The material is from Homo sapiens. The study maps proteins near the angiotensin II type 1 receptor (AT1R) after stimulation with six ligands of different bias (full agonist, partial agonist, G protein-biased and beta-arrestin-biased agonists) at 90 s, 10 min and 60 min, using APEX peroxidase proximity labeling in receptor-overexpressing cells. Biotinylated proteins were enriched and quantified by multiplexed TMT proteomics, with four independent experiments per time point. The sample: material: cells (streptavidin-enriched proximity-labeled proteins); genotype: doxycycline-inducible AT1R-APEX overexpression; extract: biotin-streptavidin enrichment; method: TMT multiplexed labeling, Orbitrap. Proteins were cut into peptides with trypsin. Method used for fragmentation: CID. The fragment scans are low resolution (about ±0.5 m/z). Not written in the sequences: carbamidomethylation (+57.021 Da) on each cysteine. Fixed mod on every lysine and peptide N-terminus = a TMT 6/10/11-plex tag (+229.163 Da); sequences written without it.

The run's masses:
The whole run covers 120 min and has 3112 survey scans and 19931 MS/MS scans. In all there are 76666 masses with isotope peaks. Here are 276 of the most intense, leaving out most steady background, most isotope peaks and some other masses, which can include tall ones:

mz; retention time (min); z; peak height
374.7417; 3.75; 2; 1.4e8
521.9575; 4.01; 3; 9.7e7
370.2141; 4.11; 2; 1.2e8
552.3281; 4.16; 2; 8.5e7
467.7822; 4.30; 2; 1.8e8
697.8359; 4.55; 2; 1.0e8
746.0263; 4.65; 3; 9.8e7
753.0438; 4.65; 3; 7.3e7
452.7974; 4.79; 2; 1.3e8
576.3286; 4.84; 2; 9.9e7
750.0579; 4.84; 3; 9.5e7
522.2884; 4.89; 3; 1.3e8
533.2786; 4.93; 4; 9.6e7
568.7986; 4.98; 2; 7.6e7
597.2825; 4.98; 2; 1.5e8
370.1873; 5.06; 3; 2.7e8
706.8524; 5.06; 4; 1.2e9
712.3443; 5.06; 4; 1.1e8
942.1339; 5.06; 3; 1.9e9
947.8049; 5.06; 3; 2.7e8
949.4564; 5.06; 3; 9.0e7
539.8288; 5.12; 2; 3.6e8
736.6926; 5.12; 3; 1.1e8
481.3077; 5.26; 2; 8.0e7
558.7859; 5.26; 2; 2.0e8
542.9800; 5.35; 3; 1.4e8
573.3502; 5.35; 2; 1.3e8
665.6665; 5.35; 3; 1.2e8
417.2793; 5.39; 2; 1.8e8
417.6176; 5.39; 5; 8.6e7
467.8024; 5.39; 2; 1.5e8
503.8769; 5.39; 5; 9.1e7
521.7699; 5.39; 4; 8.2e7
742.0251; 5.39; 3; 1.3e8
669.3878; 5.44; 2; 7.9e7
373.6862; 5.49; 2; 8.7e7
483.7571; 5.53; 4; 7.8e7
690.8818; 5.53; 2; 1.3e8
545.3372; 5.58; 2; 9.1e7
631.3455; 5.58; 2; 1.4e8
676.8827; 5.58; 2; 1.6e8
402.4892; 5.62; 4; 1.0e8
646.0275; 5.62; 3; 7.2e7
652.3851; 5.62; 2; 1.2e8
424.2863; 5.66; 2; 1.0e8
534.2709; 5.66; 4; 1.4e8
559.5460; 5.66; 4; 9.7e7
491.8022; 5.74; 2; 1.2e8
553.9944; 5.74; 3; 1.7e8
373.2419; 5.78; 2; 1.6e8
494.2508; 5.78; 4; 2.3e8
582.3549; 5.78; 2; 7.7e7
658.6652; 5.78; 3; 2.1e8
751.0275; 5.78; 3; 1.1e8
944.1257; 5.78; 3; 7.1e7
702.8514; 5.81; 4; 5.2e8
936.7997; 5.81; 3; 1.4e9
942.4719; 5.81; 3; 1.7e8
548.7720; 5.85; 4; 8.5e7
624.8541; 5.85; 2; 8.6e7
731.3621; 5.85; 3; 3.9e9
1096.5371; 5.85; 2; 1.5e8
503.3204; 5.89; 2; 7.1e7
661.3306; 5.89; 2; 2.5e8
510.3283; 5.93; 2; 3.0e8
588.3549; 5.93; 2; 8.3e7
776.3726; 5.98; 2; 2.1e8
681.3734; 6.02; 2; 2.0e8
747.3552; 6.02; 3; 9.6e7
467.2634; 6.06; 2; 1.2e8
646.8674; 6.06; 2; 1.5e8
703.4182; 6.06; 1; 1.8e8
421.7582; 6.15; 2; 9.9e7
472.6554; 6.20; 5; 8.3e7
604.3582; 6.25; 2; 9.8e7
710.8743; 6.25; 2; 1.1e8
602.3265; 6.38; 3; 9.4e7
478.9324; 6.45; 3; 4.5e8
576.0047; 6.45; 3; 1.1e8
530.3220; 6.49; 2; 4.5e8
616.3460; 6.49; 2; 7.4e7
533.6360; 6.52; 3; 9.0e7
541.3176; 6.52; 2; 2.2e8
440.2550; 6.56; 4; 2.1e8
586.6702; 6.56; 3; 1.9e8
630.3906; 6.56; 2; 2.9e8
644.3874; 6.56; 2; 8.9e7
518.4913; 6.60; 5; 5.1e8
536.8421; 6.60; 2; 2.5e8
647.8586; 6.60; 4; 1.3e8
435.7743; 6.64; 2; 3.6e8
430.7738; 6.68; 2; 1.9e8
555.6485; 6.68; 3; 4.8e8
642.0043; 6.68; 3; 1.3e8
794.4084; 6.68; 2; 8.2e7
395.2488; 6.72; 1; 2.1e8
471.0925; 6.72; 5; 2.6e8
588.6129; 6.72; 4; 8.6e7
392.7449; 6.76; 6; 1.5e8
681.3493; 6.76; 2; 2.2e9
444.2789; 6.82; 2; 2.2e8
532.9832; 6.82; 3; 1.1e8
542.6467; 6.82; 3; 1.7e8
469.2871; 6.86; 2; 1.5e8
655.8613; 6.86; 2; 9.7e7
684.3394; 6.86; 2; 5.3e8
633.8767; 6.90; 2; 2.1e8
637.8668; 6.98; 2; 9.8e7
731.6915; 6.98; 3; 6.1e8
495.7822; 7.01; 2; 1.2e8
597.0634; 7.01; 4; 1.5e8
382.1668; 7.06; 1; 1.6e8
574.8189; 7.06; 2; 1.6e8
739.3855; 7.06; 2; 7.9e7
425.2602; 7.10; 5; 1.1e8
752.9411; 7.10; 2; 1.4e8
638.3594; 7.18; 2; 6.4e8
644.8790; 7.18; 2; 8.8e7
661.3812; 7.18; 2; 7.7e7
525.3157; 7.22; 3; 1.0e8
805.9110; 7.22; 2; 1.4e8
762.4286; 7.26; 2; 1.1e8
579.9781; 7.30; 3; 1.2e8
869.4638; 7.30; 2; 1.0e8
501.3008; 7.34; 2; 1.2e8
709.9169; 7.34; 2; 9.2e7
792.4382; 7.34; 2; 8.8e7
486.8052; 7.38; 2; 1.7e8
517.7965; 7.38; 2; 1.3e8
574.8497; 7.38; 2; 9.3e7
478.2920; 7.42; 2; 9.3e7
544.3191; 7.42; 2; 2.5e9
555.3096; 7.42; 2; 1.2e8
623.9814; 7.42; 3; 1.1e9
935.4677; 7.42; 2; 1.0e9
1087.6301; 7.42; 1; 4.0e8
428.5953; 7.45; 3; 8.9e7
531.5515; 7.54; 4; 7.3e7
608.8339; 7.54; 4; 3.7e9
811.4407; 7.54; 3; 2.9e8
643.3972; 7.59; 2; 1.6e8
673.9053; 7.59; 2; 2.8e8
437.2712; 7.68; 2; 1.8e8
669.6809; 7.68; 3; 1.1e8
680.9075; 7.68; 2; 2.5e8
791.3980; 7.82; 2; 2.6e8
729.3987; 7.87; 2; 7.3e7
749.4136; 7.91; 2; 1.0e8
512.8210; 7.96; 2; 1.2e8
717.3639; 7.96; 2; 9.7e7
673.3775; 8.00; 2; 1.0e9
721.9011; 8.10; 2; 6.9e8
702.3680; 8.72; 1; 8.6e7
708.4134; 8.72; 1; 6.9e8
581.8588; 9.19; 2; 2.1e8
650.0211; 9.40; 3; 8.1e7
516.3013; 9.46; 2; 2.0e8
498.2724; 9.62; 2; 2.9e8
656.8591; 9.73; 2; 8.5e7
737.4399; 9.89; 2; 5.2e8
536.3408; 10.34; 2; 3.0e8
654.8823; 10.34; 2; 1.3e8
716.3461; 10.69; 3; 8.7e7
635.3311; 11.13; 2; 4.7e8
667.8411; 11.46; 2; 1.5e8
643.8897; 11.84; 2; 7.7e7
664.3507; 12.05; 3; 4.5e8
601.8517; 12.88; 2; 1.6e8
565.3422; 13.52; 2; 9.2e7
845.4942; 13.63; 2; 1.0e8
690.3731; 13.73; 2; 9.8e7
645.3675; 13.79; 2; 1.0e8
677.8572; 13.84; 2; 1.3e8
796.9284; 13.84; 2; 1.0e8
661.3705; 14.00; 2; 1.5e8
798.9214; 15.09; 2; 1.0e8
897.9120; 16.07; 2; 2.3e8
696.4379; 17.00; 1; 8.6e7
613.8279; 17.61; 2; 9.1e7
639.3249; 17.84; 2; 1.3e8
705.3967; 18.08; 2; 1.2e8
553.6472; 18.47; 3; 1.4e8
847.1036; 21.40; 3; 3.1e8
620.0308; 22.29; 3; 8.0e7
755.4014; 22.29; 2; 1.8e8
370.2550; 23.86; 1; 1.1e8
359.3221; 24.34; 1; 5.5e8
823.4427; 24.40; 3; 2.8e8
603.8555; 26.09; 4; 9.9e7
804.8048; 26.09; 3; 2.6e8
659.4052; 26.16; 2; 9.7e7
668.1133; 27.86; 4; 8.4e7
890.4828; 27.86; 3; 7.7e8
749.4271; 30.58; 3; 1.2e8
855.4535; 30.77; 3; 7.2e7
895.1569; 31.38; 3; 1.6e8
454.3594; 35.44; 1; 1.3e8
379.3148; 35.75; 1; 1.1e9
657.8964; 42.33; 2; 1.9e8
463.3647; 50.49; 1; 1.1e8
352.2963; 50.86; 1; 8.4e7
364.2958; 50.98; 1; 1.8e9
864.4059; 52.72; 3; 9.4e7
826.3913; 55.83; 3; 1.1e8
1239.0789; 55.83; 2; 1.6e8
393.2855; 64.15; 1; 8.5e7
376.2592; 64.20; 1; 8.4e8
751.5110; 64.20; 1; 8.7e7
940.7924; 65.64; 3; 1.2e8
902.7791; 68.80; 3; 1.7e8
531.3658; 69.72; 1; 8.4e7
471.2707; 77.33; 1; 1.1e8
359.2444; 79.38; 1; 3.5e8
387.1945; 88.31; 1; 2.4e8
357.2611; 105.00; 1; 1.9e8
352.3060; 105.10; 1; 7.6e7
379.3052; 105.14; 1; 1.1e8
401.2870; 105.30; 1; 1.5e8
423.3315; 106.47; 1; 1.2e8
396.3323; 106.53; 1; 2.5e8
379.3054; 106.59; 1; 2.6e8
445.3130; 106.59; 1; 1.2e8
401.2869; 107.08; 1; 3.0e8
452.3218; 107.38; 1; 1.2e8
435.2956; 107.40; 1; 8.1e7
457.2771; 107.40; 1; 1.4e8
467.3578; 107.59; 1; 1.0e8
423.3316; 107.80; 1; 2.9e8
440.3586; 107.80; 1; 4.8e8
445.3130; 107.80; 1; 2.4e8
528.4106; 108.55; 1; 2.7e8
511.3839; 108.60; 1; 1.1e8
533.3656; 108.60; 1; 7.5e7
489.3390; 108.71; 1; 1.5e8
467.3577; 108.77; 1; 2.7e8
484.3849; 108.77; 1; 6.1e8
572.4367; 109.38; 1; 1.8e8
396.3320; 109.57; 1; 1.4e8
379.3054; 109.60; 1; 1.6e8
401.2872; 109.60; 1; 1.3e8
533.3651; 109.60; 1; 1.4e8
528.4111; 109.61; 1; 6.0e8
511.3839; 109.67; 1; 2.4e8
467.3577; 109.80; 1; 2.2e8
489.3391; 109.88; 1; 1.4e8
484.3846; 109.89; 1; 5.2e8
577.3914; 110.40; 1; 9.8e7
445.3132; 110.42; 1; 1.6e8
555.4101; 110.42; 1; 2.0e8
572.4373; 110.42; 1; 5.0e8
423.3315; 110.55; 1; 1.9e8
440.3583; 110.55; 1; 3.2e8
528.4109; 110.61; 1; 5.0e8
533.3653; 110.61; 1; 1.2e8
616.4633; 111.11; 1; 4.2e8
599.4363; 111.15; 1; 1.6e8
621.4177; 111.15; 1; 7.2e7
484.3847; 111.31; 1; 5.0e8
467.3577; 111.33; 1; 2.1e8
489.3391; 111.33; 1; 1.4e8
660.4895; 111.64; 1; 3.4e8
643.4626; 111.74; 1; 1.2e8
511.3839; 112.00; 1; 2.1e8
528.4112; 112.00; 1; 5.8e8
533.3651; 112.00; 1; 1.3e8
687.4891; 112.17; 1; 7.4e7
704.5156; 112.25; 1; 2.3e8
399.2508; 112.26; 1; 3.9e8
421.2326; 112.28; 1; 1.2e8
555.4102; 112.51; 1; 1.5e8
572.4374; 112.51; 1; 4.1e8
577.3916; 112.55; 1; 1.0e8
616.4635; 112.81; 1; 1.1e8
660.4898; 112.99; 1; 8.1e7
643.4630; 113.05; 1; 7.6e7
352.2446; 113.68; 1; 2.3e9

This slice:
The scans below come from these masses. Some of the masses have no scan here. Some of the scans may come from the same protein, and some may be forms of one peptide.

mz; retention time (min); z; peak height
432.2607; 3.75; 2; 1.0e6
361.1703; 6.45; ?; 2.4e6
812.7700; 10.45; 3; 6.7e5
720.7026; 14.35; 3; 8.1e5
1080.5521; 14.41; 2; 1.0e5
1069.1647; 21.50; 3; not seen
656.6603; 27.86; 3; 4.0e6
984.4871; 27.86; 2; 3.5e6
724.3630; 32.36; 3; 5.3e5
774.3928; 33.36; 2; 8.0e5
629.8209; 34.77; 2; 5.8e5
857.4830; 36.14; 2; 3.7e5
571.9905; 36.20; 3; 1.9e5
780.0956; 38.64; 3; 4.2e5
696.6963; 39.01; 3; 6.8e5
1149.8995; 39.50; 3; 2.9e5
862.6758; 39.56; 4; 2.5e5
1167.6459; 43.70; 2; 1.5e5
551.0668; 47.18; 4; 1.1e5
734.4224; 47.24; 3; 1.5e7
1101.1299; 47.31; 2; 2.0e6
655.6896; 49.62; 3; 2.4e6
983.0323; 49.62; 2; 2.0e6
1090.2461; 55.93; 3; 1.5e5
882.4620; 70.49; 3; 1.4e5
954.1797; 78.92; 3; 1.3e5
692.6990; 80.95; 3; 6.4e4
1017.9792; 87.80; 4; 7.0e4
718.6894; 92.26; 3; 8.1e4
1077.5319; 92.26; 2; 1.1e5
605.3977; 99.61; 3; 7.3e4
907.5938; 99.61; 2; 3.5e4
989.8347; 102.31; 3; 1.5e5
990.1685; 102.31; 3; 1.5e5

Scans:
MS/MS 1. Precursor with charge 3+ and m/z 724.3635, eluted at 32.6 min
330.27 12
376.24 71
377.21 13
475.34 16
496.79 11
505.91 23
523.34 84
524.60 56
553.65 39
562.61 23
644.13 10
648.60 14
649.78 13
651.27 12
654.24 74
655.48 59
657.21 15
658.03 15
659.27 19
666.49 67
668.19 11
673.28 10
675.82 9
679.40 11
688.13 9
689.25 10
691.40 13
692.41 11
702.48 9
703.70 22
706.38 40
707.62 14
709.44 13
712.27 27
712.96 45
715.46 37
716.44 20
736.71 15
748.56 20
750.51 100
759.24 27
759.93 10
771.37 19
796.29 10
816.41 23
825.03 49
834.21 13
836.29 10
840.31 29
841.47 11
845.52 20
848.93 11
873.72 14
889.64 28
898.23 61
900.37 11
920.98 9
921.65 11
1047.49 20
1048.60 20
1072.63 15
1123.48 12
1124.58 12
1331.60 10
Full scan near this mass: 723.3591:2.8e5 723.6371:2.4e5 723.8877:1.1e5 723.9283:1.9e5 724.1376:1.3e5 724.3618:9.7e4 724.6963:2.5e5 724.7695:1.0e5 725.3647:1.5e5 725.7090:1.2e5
Fragment matches: y1+ +K 376.24; y2+ +F 523.34; y3+ +M 654.24; y4+ +W 840.31; b5+ 771.37; b6+ +E 900.37; b10+ 1331.60; b10++ 666.49; b11++ +W 759.24; b12++ +M 825.03; b13++ +F 898.23; b11-H2O++ 750.51; y1+ iso1 377.21; y4+ iso1 841.47
Proposed peptide: SPLEDETDNTWMFK
Confidence in the match: 90%
From: Uncharacterized protein KIAA1671 (KIAA1671, Q9BY89)

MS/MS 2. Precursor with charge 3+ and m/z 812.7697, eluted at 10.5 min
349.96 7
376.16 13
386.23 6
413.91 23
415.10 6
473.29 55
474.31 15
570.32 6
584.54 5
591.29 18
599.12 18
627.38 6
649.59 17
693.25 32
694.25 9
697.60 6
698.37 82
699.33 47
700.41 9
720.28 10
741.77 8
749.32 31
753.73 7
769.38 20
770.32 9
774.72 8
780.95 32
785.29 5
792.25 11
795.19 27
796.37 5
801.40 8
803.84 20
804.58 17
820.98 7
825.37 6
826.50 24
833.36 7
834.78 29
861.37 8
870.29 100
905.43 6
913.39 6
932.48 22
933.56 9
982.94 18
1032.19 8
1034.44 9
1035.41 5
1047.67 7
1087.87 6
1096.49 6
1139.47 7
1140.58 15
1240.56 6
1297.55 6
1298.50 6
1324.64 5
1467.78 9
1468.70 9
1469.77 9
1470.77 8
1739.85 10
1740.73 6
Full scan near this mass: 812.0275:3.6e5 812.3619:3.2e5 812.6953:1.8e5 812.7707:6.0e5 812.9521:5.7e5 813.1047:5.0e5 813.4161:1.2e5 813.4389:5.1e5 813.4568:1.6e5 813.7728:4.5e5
Fragment matches: y1+ +K 376.16; y2+ +P 473.29; y4+ +PQ 698.37; y4++ 349.96; y5+ +A 769.38; y8+ +PSW 1139.47; y8++ 570.32; y9+ +T 1240.56; b1+ +R 386.23; b5+ 826.50; b5++ 413.91; b9++ 599.12; b10+ +T 1297.55; b10++ 649.59; b12++ +PS 741.77; b13++ +W 834.78; b14++ +A 870.29; b16++ +PQ 982.94; b13-H2O++ 825.37; b14-NH3++ or b14-H2O++ 861.37; y2+ iso1 474.31; y4+ iso1 699.33; y5+ iso1 770.32; b10+ iso1 1298.50
Proposed peptide: RPEVDSPGETPSWAPQPK
Confidence in the match: 99%
From: Uncharacterized protein KIAA1671 (KIAA1671, Q9BY89)

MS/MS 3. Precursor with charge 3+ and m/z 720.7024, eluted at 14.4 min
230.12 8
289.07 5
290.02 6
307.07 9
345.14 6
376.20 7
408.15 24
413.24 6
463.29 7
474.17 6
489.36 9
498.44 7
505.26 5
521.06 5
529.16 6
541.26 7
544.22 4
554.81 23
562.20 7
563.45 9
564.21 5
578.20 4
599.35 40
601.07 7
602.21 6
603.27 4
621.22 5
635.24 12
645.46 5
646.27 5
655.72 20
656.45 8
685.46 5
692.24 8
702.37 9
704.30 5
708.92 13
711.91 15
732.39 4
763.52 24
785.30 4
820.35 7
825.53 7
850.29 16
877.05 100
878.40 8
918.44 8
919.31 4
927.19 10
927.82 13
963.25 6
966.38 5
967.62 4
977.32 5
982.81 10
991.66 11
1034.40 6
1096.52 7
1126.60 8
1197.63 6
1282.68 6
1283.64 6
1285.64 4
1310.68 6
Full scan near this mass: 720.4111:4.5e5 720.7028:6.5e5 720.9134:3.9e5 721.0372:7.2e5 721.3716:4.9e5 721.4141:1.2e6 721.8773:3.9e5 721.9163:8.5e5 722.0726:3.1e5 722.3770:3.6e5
Fragment matches: y2+ +QC 307.07; y3+ +T 408.15; y5+ +NI 635.24; y7+ +QS 850.29; y9+ +AL 1034.40; b4+ 529.16; b7+ +PQA 825.53; b10+ +STL 1126.60; b11+ +A 1197.63; b11++ 599.35; b12+ +L 1310.68; b12++ 655.72; b14++ +QS 763.52; b16++ +NI 877.05; b17++ +T 927.82; b18++ +Q 991.66; y2-H2O+ 289.07; y2-NH3+ 290.02; y6-H2O+ 704.30; b10-H2O++ 554.81; b17-H2O++ 918.44
Proposed peptide: GAGNPQASTLALQSNITQC
Confidence in the match: 90%
From: Treacle protein (TCOF1, Q13428)

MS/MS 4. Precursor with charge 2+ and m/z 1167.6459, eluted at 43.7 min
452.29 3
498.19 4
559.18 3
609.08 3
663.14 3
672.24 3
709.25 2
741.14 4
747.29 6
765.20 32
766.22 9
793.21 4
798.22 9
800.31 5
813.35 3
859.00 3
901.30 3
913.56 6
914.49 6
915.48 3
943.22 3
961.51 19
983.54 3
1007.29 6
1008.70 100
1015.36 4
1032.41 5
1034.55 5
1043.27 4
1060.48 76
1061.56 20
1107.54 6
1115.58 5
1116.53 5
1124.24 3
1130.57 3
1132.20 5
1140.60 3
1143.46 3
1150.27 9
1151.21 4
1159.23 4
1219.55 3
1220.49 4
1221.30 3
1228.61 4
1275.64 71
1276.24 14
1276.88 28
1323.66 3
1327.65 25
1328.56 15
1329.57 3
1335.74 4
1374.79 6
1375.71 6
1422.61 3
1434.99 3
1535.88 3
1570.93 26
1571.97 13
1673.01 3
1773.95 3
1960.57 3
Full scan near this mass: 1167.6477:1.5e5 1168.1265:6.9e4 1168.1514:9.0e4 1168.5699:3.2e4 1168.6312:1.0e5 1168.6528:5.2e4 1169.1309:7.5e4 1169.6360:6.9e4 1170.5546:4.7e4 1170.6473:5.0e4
Fragment matches: y4+ 663.14; y7+ +SQE 1007.29; y9+ +LV 1219.55; b3+ +DTI 559.18; b4+ +L 672.24; b5+ +Q 800.31; b6+ +T 901.30; b8+ +VD 1115.58; b9+ +L 1228.61; b10+ +V 1327.65; b7-NH3+ 983.54; b10+ iso1 1328.56
Proposed peptide: DTILQTVDLVSQETGEK
Confidence in the match: 90%
From: STE20-like serine/threonine-protein kinase (SLK, Q9H2G2)

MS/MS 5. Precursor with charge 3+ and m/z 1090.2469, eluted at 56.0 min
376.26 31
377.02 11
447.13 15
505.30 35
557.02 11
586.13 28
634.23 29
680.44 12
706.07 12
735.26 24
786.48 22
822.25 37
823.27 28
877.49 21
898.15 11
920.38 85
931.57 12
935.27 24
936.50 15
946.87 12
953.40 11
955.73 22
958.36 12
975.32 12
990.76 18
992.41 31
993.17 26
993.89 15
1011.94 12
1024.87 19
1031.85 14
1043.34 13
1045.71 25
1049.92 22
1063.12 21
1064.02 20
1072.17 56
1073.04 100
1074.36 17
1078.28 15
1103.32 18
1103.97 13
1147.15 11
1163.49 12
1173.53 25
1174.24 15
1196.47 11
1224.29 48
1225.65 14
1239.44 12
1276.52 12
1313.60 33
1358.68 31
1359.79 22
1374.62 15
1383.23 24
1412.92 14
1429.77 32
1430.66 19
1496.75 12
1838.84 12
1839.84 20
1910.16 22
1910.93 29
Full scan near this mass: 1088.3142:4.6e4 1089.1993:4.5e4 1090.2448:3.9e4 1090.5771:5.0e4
Fragment matches: y1+ +K 376.26; y2+ +E 505.30; y3+ +E 634.23; y4+ +T 735.26; y5+ +S 822.25; y6+ +I 935.27; y7+ +G 992.41; y11+ 1358.68; y12+ +A 1429.77; b3+ +NLE 586.13; b6+ +PCD 958.36; b7+ +N 1072.17; b8+ +T 1173.53; b11+ +PII 1496.75; b14+ +DNI 1838.84; b14++ 920.38; b15++ +A 955.73; b18++ +PVV 1103.32; y7-NH3+ 975.32; y15-H2O++ 877.49; y11+ iso1 1359.79; y12+ iso1 1430.66
Proposed peptide: NLEPCDNTPIIDNIAPVVAGISTEEK at M+1
Confidence in the match: 90%
Other candidates: NLEPCDNTPIIDN(+0.98)IAPVVAGISTEEK (prob. 5%)
A deamidated peptide is hard to tell from a heavier isotope of the unmodified one.
From: Kinesin heavy chain isoform 5C (KIF5C, O60282)

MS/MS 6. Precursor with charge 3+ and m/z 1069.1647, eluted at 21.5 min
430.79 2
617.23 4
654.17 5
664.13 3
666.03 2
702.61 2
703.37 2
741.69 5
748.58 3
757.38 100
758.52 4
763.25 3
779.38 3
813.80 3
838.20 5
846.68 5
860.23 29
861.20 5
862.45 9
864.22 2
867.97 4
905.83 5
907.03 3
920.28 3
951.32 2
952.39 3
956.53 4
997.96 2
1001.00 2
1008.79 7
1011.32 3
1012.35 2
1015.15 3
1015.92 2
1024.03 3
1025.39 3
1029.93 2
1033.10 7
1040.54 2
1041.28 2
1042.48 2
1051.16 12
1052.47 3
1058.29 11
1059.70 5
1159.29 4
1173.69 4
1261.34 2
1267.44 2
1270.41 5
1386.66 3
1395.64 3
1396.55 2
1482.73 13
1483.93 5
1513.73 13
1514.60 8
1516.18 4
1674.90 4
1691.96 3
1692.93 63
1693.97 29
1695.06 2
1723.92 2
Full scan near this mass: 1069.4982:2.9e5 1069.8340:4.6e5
Fragment matches: y6+ 763.25; y7+ +P 860.23; y7++ 430.79; y9+ +PT 1058.29; y13+ 1513.73; y13++ 757.38; y15+ +PL 1723.92; y15++ 862.45; b5+ 779.38; b11+ 1395.64; b12+ +S 1482.73; b14+ +PL 1692.93; b17++ +PPC 1024.03; b20++ +TPT 1173.69; y9-H2O+ 1040.54; b14-H2O+ 1674.90; y7+ iso1 861.20; b11+ iso1 1396.55; y13+ iso1 1514.60; b14+ iso1 1693.97
Proposed peptide: YSLADQTSGDQSPLPPCTPTPPCAEMR
Confidence in the match: 99%
From: Tyrosine-protein phosphatase non-receptor type 11 (PTPN11, Q06124)

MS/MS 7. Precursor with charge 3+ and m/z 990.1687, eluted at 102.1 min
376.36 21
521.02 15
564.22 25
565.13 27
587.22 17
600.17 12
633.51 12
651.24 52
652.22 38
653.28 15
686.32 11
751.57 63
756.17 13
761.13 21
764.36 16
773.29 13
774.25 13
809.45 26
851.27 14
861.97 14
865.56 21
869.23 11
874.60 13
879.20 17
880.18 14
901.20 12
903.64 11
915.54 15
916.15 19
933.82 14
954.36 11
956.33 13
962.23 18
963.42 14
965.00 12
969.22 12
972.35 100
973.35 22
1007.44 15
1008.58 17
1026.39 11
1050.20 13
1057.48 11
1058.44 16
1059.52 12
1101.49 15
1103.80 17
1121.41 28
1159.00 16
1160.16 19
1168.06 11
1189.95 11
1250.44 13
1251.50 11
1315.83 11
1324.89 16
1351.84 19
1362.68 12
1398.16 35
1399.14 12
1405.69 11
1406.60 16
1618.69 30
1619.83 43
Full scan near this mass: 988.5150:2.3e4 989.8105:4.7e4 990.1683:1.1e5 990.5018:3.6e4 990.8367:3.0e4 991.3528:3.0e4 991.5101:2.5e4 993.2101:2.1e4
Fragment matches: y4+ 564.22; y5+ +S 651.24; y6+ +L 764.36; y7+ +D 879.20; y8+ +Q 1007.44; b5+ 773.29; b8+ +ITA 1058.44; b11+ +MDT 1405.69; b13++ +LV 809.45; b19++ 1159.00; b15-H2O++ 915.54; b16-H2O++ 972.35; b8+ iso1 1059.52
Proposed peptide: ELADDITAMDTLVTELQDLSNQFR at M+1
Confidence in the match: 85%
Other candidates: another sequence or form (prob. 15%)
From: Tetratricopeptide repeat protein 27 (TTC27, Q6P3X3)

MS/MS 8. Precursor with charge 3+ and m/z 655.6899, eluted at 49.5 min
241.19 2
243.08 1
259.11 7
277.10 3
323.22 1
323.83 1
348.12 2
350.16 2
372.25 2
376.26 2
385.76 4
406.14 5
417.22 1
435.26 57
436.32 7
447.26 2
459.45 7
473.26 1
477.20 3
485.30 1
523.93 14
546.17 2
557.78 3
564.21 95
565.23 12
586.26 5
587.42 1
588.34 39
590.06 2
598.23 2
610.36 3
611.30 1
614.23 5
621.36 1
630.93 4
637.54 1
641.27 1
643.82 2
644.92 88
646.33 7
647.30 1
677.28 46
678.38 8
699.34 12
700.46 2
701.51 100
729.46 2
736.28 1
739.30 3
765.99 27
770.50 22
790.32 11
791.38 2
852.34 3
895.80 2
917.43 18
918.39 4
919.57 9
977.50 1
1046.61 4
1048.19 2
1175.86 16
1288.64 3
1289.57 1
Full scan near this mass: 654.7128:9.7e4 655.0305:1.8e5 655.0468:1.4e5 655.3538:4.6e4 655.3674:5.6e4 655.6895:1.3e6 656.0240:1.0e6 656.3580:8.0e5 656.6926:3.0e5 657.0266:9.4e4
Fragment matches: y3+ +PYR 435.26; y4+ +E 564.21; y5+ +I 677.28; y6+ +I 790.32; y7+ +E 919.57; b3+ +ENI 586.26; b4+ +I 699.34; b5+ +A 770.50; b5++ 385.76; b6+ +F 917.43; b7+ +E 1046.61; b7++ 523.93; b8++ +E 588.34; b9+ +I 1288.64; b9++ 644.92; b10++ +I 701.51; b11++ +E 765.99; y3+ iso1 436.32; y4+ iso1 565.23; b3+ iso1 587.42; y5+ iso1 678.38; b4+ iso1 700.46; y6+ iso1 791.38; b6+ iso1 918.39; b9+ iso1 1289.57
Proposed peptide: ENIIAFEEIIEPYR
Confidence in the match: 99%
From: Solute carrier family 12 member 2 (SLC12A2, P55011)

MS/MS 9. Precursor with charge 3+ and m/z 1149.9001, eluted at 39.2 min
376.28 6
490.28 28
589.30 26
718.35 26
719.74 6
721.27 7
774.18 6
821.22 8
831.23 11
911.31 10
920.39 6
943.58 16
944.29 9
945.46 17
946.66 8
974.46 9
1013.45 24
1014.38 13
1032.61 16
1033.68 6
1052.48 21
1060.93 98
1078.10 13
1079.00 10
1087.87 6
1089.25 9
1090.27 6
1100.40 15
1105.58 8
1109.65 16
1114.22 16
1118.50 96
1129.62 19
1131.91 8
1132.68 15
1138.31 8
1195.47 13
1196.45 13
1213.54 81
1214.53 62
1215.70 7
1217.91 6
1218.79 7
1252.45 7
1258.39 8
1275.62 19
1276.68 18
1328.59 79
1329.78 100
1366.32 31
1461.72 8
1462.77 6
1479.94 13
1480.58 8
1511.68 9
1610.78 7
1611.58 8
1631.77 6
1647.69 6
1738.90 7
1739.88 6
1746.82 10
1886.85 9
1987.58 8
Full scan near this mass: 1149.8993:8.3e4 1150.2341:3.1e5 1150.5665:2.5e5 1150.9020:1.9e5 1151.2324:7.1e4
Fragment matches: y1+ +K 376.28; y2+ +N 490.28; y3+ +V 589.30; y4+ +E 718.35; y6+ +NL 945.46; y7+ +S 1032.61; y9+ +EN 1275.62; y10+ +W 1461.72; y16++ 1060.93; y17++ +D 1118.50; y19++ +SI 1217.91; b4+ 721.27; b6+ +YE 1013.45; b7+ +S 1100.40; b8+ +I 1213.54; b9+ +D 1328.59; b12+ +PGQ 1610.78; b13+ +Q 1738.90; b14++ +F 943.58; b23++ 1479.94; y8-NH3+ 1129.62; y14-H2O++ 974.46; b8-H2O+ 1195.47; b8-NH3+ 1196.45; b16-H2O++ 1078.10; b6+ iso1 1014.38; y7+ iso1 1033.68; b8+ iso1 1214.53; y9+ iso1 1276.68; y10+ iso1 1462.77; b13+ iso1 1739.88
Proposed peptide: FSQEYESIDPGQQFTWENSNLEVNK
Confidence in the match: 99%
From: Receptor-type tyrosine-protein phosphatase F (PTPRF, P10586)

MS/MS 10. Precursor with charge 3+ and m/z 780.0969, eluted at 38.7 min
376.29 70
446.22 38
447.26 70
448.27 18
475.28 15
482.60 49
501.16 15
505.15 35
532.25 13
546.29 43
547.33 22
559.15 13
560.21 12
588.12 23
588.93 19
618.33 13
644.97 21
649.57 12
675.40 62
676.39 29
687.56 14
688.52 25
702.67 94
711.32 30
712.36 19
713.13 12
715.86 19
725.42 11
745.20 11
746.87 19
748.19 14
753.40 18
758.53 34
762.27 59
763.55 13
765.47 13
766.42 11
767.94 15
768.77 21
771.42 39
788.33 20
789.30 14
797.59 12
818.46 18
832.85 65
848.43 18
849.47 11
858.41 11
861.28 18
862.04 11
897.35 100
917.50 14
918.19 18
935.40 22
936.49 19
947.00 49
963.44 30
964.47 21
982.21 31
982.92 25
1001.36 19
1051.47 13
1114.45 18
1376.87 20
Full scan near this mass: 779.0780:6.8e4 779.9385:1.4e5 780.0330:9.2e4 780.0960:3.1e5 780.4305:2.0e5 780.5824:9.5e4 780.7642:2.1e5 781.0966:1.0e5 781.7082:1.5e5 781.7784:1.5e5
Fragment matches: y1+ +K 376.29; y2+ +A 447.26; y3+ +V 546.29; y4+ +E 675.40; y5+ +L 788.33; y10++ 688.52; b3+ +AEA 501.16; b5+ +PL 711.32; b6+ +H 848.43; b7+ +D 963.44; b9++ +PD 588.12; b10++ +L 644.97; b11++ +D 702.67; b13++ +FL 832.85; b14++ +E 897.35; b16++ +VA 982.21; y5-NH3+ 771.42; y6-H2O+ 917.50; y6+ or a7+ 935.40; y2+ iso1 448.27; y4+ iso1 676.39; b6+ iso1 849.47; b7+ iso1 964.47
Proposed peptide: AEAPLHDPDLDFLEVAK
Confidence in the match: 99%
From: Uncharacterized protein KIAA1671 (KIAA1671, Q9BY89)

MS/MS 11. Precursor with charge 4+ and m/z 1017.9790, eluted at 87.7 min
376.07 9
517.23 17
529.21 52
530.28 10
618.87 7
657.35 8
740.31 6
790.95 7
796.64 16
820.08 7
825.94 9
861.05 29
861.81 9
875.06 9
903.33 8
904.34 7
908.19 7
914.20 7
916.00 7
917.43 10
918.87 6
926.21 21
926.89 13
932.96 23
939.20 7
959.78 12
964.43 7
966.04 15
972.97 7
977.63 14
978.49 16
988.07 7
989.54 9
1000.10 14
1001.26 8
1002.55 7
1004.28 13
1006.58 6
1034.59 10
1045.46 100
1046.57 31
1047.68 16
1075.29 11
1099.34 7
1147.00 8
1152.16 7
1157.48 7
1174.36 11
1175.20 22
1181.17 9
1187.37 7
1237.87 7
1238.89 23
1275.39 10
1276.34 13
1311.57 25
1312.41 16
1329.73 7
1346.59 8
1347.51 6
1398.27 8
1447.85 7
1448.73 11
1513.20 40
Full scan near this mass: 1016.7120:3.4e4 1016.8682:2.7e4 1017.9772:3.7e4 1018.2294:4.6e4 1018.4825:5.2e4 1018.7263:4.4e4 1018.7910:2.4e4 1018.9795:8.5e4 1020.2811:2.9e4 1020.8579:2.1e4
Fragment matches: y5+ 529.21; y6+ +Q 657.35; y9+ +PQY 1045.46; y10+ +E 1174.36; y11+ +T 1275.39; y12+ +A 1346.59; b8+ 1187.37; b10++ +EY 740.31; b12++ +IQ 861.05; b15++ +SFL 1034.59; b16++ +E 1099.34; b19++ +DYF 1311.57; b23++ 1513.20; y10-NH3+ 1157.48; y5+ iso1 530.28; y9+ iso1 1046.57; y12+ iso1 1347.51
Proposed peptide: DPDERPTFEYIQSFLEDYFTATEPQYQPGENL
Confidence in the match: 99%
From: Tyrosine-protein kinase Yes (YES1, P07947)

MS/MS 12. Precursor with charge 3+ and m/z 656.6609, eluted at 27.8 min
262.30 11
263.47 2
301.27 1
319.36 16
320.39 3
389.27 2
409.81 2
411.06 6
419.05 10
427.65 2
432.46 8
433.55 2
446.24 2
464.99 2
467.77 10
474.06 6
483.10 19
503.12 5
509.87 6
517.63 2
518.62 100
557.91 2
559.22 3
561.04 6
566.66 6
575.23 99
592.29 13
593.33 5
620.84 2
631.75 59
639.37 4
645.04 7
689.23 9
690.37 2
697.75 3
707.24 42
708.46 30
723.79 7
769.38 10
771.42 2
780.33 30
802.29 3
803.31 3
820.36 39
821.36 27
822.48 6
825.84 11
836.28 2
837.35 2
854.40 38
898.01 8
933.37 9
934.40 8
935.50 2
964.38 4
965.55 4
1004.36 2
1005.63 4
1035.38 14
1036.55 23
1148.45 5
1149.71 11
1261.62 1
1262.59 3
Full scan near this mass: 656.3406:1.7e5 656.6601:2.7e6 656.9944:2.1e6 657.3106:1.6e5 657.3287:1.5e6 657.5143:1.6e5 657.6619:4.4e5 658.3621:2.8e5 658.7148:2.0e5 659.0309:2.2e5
Fragment matches: y2+ +SR 262.30; y3+ +G 319.36; y7+ 820.36; y8+ +I 933.37; y9+ +A 1004.36; y10++ +Q 566.66; b6+ 836.28; b7+ +Q 964.38; b8+ +A 1035.38; b8++ 518.62; b9+ +I 1148.45; b13++ 825.84; b14++ +G 854.40; y7-H2O+ 802.29; b9++ or y5-NH3+ 575.23; y5+ or b4+ 592.29; y11++ or b10++ 631.75; y6+ or b5+ 707.24
Proposed peptide: GFGTDEQAIIDCLGSR
Confidence in the match: 99%
From: Annexin A11 (ANXA11, P50995)

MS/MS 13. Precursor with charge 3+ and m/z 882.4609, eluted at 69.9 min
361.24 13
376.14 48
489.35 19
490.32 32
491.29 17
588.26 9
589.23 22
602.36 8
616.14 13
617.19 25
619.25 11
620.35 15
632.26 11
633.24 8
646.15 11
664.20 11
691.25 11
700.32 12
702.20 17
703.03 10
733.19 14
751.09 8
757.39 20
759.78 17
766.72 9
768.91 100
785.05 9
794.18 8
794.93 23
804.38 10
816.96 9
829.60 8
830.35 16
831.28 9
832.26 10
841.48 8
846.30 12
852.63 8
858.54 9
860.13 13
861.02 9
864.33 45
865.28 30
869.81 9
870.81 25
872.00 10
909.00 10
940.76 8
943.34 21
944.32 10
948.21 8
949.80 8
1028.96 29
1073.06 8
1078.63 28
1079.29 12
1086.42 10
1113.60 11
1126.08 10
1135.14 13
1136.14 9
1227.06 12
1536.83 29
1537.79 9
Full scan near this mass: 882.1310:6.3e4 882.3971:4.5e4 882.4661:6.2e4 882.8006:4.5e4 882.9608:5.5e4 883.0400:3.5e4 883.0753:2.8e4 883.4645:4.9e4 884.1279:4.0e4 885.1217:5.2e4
Fragment matches: y3+ +SVR 361.24; y4+ +E 490.32; y5+ +V 589.23; y6+ +L 702.20; y7+ +Q 830.35; y8+ +L 943.34; y10+ +GI 1113.60; b4+ 700.32; b12++ 766.72; b17++ 1028.96; b21-H2O++ 1227.06; b18++ or y20-H2O++ 1078.63; y6+ iso1 703.03; y7+ iso1 831.28; y8+ iso1 944.32
Proposed peptide: ELDLSN(+0.98)NCLGDAGILQLVESVR
Confidence in the match: 35%
Other candidates: ELDLSNN(+0.98)CLGDAGILQLVESVR (prob. 30%); ELDLSNNCLGDAGILQ(+0.98)LVESVR (prob. 5%); another sequence or form (prob. 30%)
The fragments leave the site open.
From: Ribonuclease inhibitor (RNH1, P13489), if the peptide is right

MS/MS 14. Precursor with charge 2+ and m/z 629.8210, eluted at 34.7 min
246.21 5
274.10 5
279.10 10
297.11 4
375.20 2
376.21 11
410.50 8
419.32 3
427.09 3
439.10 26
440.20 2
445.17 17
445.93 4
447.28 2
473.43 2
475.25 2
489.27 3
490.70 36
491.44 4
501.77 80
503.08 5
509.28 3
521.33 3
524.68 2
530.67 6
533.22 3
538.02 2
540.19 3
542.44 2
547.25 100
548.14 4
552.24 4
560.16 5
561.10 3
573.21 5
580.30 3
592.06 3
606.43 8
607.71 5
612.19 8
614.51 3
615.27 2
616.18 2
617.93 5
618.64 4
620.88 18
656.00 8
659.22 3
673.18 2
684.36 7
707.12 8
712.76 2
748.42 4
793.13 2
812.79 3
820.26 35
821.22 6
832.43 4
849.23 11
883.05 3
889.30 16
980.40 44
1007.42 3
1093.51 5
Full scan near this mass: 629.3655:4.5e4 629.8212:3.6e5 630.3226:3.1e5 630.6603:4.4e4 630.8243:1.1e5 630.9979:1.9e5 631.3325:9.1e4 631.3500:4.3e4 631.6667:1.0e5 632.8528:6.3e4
Fragment matches: y2+ +LF 279.10; y3+ +C 439.10; y4+ +I 552.24; b2+ +QY 521.33; b5+ +ADI 820.26; b6+ +C 980.40; b7+ +L 1093.51; p-H2O++ 620.88; y3+ iso1 440.20; b5+ iso1 821.22
Proposed peptide: QYADICLF
Confidence in the match: 99%
From: Beta-arrestin-2 (ARRB2, P32121) (or a close relative)

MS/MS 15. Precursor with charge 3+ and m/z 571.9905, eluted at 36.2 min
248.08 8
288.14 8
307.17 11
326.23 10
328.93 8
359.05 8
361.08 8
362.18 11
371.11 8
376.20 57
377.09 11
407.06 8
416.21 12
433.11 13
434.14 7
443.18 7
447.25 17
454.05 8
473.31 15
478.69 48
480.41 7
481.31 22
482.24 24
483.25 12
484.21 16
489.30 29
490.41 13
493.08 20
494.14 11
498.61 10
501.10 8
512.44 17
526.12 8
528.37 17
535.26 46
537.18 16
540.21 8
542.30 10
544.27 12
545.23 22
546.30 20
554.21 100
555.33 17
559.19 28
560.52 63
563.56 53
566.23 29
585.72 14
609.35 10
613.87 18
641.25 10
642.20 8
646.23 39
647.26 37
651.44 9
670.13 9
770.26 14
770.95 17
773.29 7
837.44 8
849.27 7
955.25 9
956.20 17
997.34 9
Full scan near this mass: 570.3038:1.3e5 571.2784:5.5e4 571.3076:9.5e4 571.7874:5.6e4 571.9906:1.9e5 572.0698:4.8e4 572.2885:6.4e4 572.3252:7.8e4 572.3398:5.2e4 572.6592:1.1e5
Fragment matches: y2+ +LR 288.14; y3+ +Q 416.21; y4+ +E 545.23; y5+ +T 646.23; y8++ +DAL 473.31; b3+ +SLE 559.19; b7+ 955.25; b7++ 478.69; b8++ +L 535.26; b9++ +T 585.72; b12++ +EQL 770.26; y6-H2O++ 371.11; p-H2O+++ 566.23
Proposed peptide: SLEPIDALTEQLR
Confidence in the match: 90%
From: 1-phosphatidylinositol 4,5-bisphosphate phosphodiesterase eta-1 (PLCH1, Q4KWH8)

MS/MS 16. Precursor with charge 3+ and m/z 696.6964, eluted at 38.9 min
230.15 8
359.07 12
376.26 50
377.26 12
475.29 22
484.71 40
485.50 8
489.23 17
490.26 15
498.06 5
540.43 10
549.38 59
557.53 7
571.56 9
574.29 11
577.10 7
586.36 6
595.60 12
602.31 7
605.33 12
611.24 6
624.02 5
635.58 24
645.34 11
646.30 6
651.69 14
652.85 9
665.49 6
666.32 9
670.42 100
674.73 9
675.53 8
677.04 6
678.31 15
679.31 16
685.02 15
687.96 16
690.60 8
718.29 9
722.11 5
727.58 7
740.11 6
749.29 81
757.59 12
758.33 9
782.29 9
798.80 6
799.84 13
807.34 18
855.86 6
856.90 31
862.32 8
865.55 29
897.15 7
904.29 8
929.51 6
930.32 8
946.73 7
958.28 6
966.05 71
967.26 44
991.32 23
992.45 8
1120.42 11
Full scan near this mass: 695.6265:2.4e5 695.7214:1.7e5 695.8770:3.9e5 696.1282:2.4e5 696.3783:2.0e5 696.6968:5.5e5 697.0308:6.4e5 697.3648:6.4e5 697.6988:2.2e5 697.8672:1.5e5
Fragment matches: y1+ +K 376.26; y2+ +V 475.29; y3+ +V 574.29; y4+ +A 645.34; y8++ 549.38; y10++ +LE 670.42; y13++ +SGD 799.84; y14++ +M 865.55; b5+ 749.29; b6+ +L 862.32; b7+ +E 991.32; b13++ 807.34; b14++ +V 856.90; y7-NH3+ 929.51; y8-H2O++ 540.43; b12++ or y5+ 758.33; y1+ iso1 377.26; y4+ iso1 646.30; b7+ iso1 992.45
Proposed peptide: EMSGDLEEGMLAVVK with a sodium ion in place of a proton (+21.982 Da) (unlocalised)
Confidence in the match: 90%
From: Annexin A11 (ANXA11, P50995)

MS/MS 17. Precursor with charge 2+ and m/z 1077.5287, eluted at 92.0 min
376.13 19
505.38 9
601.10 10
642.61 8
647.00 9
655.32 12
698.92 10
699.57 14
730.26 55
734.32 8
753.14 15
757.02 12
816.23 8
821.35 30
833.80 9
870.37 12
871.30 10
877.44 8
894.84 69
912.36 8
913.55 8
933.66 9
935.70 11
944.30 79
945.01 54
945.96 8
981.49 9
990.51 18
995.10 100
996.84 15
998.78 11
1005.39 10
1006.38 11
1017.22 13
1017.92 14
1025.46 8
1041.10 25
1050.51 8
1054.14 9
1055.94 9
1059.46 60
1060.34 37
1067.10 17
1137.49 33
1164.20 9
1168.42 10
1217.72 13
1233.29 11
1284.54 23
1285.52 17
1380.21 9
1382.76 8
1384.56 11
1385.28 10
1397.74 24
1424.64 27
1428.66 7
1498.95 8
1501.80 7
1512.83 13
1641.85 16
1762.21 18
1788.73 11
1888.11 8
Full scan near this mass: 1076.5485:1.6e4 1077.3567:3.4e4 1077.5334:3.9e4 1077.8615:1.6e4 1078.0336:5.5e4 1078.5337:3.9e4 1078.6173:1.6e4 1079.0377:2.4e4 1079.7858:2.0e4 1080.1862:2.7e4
Fragment matches: y7+ 870.37; y11+ 1424.64; b3+ +EIE 601.10; b4+ +E 730.26; b6+ +PY 990.51; b7+ +F 1137.49; b8+ +F 1284.54; b9+ +L 1397.74; b10+ +D 1512.83; b11+ +E 1641.85; b12+ +F 1788.73; b13+ +V 1888.11; b8+ iso1 1285.52
Proposed peptide: EIEEPYFFLDEFVTF
Confidence in the match: 99%
From: 1-phosphatidylinositol 4,5-bisphosphate phosphodiesterase gamma-1 (PLCG1, P19174)

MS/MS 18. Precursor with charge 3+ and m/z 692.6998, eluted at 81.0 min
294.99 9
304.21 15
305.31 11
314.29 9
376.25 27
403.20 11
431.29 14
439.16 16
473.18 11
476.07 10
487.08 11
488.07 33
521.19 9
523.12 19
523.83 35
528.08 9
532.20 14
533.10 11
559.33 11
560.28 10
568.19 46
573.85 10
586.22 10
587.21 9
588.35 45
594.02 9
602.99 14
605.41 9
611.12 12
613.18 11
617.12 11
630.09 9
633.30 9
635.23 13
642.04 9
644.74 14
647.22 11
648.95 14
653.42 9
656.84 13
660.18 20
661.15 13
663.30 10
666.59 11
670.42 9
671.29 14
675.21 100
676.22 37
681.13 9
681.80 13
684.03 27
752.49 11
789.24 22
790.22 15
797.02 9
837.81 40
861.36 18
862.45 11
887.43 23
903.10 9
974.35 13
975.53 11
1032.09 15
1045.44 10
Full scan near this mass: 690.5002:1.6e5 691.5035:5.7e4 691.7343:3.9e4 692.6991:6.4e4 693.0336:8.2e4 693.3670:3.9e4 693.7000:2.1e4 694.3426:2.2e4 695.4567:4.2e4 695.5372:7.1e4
Fragment matches: y2+ +ER 304.21; y3+ +V 403.20; y4+ +E 532.20; y5+ +Q 660.18; y6+ +E 789.24; b5+ 861.36; b7+ +LA 1045.44; b7++ 523.12; b12++ 837.81; b5+ iso1 862.45
Proposed peptide: DFQQLLAELEQEVER
Confidence in the match: 90%
From: 2-oxoglutarate and iron-dependent oxygenase domain-containing protein 2 (OGFOD2, Q6N063)

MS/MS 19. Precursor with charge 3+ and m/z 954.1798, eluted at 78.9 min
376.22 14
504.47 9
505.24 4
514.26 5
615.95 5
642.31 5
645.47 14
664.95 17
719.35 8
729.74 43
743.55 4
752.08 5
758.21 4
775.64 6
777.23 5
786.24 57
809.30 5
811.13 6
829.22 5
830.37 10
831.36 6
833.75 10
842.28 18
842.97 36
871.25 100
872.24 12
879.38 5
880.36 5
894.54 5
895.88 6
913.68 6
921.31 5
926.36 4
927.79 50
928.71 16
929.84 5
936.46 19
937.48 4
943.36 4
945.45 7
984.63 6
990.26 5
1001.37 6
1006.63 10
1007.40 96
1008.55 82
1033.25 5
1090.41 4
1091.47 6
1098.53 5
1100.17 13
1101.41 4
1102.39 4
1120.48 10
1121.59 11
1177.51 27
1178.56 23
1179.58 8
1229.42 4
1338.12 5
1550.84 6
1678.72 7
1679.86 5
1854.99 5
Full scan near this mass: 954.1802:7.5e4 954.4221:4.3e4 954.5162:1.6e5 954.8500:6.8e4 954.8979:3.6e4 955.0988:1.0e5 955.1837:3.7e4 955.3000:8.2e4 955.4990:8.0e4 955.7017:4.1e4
Fragment matches: y1+ +K 376.22; y6+ 1007.40; y6++ 504.47; y7+ +L 1120.48; y8+ +G 1177.51; b4+ 642.31; b7+ +DPF 1001.37; b10++ +VEV 664.95; b11++ +E 729.74; b12++ +I 786.24; b13++ +I 842.97; b14++ +G 871.25; b15++ +L 927.79; y8+ iso1 1178.56
Proposed peptide: GEIIDPFVEVEIIGLPVDCCK
Confidence in the match: 99%
From: 1-phosphatidylinositol 4,5-bisphosphate phosphodiesterase eta-1 (PLCH1, Q4KWH8)

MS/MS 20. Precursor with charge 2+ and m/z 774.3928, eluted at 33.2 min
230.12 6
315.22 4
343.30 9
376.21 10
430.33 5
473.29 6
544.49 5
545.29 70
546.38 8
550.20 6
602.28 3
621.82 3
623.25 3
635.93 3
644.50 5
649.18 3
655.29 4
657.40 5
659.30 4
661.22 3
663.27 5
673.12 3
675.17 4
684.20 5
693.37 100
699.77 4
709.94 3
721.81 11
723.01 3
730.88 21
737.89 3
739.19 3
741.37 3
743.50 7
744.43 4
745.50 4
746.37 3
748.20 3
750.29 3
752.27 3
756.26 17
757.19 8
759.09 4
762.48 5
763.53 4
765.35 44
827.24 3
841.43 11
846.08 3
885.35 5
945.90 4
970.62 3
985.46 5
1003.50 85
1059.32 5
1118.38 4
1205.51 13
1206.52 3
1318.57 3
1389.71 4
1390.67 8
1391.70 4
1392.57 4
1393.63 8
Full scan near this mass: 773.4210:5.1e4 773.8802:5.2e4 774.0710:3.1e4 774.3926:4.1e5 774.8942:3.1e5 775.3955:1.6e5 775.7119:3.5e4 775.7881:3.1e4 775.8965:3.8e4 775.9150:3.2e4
Fragment matches: nothing assigned
Proposed peptide: unassigned

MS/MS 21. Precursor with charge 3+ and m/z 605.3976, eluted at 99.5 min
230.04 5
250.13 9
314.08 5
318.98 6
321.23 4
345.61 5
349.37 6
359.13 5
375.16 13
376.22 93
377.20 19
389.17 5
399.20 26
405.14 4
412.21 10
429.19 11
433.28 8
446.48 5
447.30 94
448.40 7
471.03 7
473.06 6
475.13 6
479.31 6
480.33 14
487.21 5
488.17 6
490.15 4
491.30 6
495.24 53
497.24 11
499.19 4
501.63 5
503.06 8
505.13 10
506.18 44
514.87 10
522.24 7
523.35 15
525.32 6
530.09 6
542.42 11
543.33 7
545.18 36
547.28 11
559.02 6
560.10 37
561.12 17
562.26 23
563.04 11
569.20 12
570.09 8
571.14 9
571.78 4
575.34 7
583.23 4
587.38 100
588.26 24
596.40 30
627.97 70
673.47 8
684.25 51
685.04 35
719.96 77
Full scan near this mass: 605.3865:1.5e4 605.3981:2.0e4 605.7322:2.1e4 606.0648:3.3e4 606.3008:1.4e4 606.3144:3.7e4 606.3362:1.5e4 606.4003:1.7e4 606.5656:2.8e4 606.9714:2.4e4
Fragment matches: y1+ +K 376.22; y2+ +A 447.30; y3+ +L 560.10; y4+ +L 673.47; b8++ 514.87; b10++ +LL 627.97; b11++ +L 684.25; b12++ +A 719.96; y3-H2O+ 542.42; y1+ iso1 377.20; y2+ iso1 448.40; y3+ iso1 561.12
Proposed peptide: AALLETLSLLLAK
Confidence in the match: 90%
From: Stalled ribosome sensor GCN1 (GCN1, Q92616)

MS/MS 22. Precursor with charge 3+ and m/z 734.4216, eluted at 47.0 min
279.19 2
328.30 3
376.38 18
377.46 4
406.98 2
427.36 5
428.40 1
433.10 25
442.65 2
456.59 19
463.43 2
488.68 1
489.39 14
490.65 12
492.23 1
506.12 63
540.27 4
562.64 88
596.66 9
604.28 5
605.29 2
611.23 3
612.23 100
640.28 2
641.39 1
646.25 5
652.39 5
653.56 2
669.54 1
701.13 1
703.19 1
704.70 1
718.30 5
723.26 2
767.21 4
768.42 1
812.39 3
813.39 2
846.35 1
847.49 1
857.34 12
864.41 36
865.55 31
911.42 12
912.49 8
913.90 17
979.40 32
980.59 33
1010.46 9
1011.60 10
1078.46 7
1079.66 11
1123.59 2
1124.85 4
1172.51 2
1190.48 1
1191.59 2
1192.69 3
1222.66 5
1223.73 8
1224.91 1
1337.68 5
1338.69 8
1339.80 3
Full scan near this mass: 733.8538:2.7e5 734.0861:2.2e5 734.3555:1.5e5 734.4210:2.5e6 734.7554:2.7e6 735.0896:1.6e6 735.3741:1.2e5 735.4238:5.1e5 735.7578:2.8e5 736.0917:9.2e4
Fragment matches: y1+ +K 376.38; y2+ +L 489.39; y3+ +Y 652.39; y5+ +PD 864.41; y5++ 433.10; y6+ +D 979.40; y6++ 490.65; y7+ +V 1078.46; y8+ +L 1191.59; y8++ 596.66; b4+ 640.28; b6+ +DG 812.39; b7+ +V 911.42; b8+ +V 1010.46; b8++ 506.12; b9+ +L 1123.59; b9++ 562.64; b10+ +V 1222.66; b10++ 612.23; b11+ +D 1337.68; b14++ +PDY 857.34; b15++ +L 913.90; y1+ iso1 377.46; b4+ iso1 641.39; y3+ iso1 653.56; b6+ iso1 813.39; b7+ iso1 912.49
Proposed peptide: VDPVDGVVLVDPDYLK
Confidence in the match: 99%
From: Beta-arrestin-2 (ARRB2, P32121)

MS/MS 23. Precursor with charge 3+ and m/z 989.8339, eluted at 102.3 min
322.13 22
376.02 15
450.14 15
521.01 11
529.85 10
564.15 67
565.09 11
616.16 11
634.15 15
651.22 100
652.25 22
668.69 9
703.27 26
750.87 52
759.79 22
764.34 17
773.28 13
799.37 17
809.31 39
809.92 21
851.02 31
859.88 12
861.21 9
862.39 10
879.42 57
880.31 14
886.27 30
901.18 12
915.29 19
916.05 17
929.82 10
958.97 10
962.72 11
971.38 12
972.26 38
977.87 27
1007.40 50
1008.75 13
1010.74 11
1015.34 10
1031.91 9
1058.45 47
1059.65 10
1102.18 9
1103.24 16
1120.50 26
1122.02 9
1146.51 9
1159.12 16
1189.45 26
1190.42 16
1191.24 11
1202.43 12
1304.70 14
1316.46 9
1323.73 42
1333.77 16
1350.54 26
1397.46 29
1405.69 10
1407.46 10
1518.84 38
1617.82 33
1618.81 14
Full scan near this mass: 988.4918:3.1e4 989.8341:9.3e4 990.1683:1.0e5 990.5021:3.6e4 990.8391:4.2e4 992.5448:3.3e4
Fragment matches: y2+ +FR 322.13; y3+ +Q 450.14; y4+ +N 564.15; y5+ +S 651.22; y6+ +L 764.34; y7+ +D 879.42; y8+ +Q 1007.40; y9+ +L 1120.50; y11+ +TE 1350.54; b5+ 773.28; b6+ +I 886.27; b8+ +TA 1058.45; b8++ 529.85; b9+ +M 1189.45; b11+ +DT 1405.69; b12+ +L 1518.84; b12++ 759.79; b13+ +V 1617.82; b13++ 809.31; b14++ +T 859.88; b19++ 1159.12; b20++ +S 1202.43; b22++ +NQ 1323.73; y20-H2O++ 1146.51; b12-H2O++ 750.87; b14-H2O++ 851.02; b16-H2O++ 972.26; y4+ iso1 565.09; y5+ iso1 652.25; y7+ iso1 880.31; b8+ iso1 1059.65; b9+ iso1 1190.42; b13+ iso1 1618.81
Proposed peptide: ELADDITAMDTLVTELQDLSNQFR
Confidence in the match: 99%
From: Tetratricopeptide repeat protein 27 (TTC27, Q6P3X3)

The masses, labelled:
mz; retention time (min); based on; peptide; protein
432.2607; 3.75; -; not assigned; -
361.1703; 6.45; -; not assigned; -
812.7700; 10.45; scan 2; RPEVDSPGETPSWAPQPK; KIAA1671
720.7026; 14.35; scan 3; GAGNPQASTLALQSNITQC; TCOF1
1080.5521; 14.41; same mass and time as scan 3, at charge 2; GAGNPQASTLALQSNITQC; TCOF1
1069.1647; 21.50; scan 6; YSLADQTSGDQSPLPPCTPTPPCAEMR; PTPN11
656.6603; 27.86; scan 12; GFGTDEQAIIDCLGSR; ANXA11
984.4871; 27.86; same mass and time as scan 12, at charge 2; GFGTDEQAIIDCLGSR; ANXA11
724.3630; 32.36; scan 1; SPLEDETDNTWMFK; KIAA1671
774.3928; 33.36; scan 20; not assigned; -
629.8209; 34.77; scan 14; QYADICLF; ARRB2 (or a close relative)
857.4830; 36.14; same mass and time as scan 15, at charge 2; SLEPIDALTEQLR; PLCH1
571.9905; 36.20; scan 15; SLEPIDALTEQLR; PLCH1
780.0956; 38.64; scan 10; AEAPLHDPDLDFLEVAK; KIAA1671
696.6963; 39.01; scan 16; EMSGDLEEGMLAVVK with a sodium ion in place of a proton (+21.982 Da); the site is not settled; ANXA11
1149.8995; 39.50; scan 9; FSQEYESIDPGQQFTWENSNLEVNK; PTPRF
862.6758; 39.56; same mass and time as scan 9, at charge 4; FSQEYESIDPGQQFTWENSNLEVNK; PTPRF
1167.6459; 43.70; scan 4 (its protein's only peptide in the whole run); DTILQTVDLVSQETGEK; SLK (rests on one peptide)
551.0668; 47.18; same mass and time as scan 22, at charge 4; VDPVDGVVLVDPDYLK; ARRB2
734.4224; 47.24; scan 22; VDPVDGVVLVDPDYLK; ARRB2
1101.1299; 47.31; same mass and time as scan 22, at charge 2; VDPVDGVVLVDPDYLK; ARRB2
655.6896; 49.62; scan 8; ENIIAFEEIIEPYR; SLC12A2
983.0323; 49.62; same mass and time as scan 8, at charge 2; ENIIAFEEIIEPYR; SLC12A2
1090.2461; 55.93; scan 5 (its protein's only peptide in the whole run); NLEPCDNTPIIDNIAPVVAGISTEEK at M+1; KIF5C (rests on one peptide)
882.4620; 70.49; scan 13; ELDLSN(+0.98)NCLGDAGILQLVESVR (only a guess); RNH1, if the peptide is right
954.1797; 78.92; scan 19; GEIIDPFVEVEIIGLPVDCCK; PLCH1
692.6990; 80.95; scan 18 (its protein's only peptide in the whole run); DFQQLLAELEQEVER; OGFOD2 (rests on one peptide)
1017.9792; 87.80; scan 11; DPDERPTFEYIQSFLEDYFTATEPQYQPGENL; YES1
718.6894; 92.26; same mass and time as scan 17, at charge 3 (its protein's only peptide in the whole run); EIEEPYFFLDEFVTF; PLCG1 (rests on one peptide)
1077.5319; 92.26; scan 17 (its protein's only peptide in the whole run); EIEEPYFFLDEFVTF; PLCG1 (rests on one peptide)
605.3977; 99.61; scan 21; AALLETLSLLLAK; GCN1
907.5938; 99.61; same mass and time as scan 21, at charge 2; AALLETLSLLLAK; GCN1
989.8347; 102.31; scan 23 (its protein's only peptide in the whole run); ELADDITAMDTLVTELQDLSNQFR; TTC27 (rests on one peptide)
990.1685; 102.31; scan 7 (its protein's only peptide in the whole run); ELADDITAMDTLVTELQDLSNQFR at M+1; TTC27 (rests on one peptide)

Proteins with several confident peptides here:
- Scans 1, 2 and 10: 3 peptides of Uncharacterized protein KIAA1671 (KIAA1671, Q9BY89). These scans cover residues 333-349, 1675-1688 and 1739-1756 of its 1806 residues.
- Scans 12 and 16: 2 peptides of Annexin A11 (ANXA11, P50995). These scans cover residues 215-230 and 413-427 of its 505 residues.
- Scans 14 and 22: 2 peptides of Beta-arrestin-2 (ARRB2, P32121). These scans cover residues 35-50 and 238-245 of its 409 residues. 1 of the peptides could also come from a close relative.
- Scans 15 and 19: 2 peptides of 1-phosphatidylinositol 4,5-bisphosphate phosphodiesterase eta-1 (PLCH1, Q4KWH8). These scans cover residues 756-776 and 1535-1547 of its 1693 residues.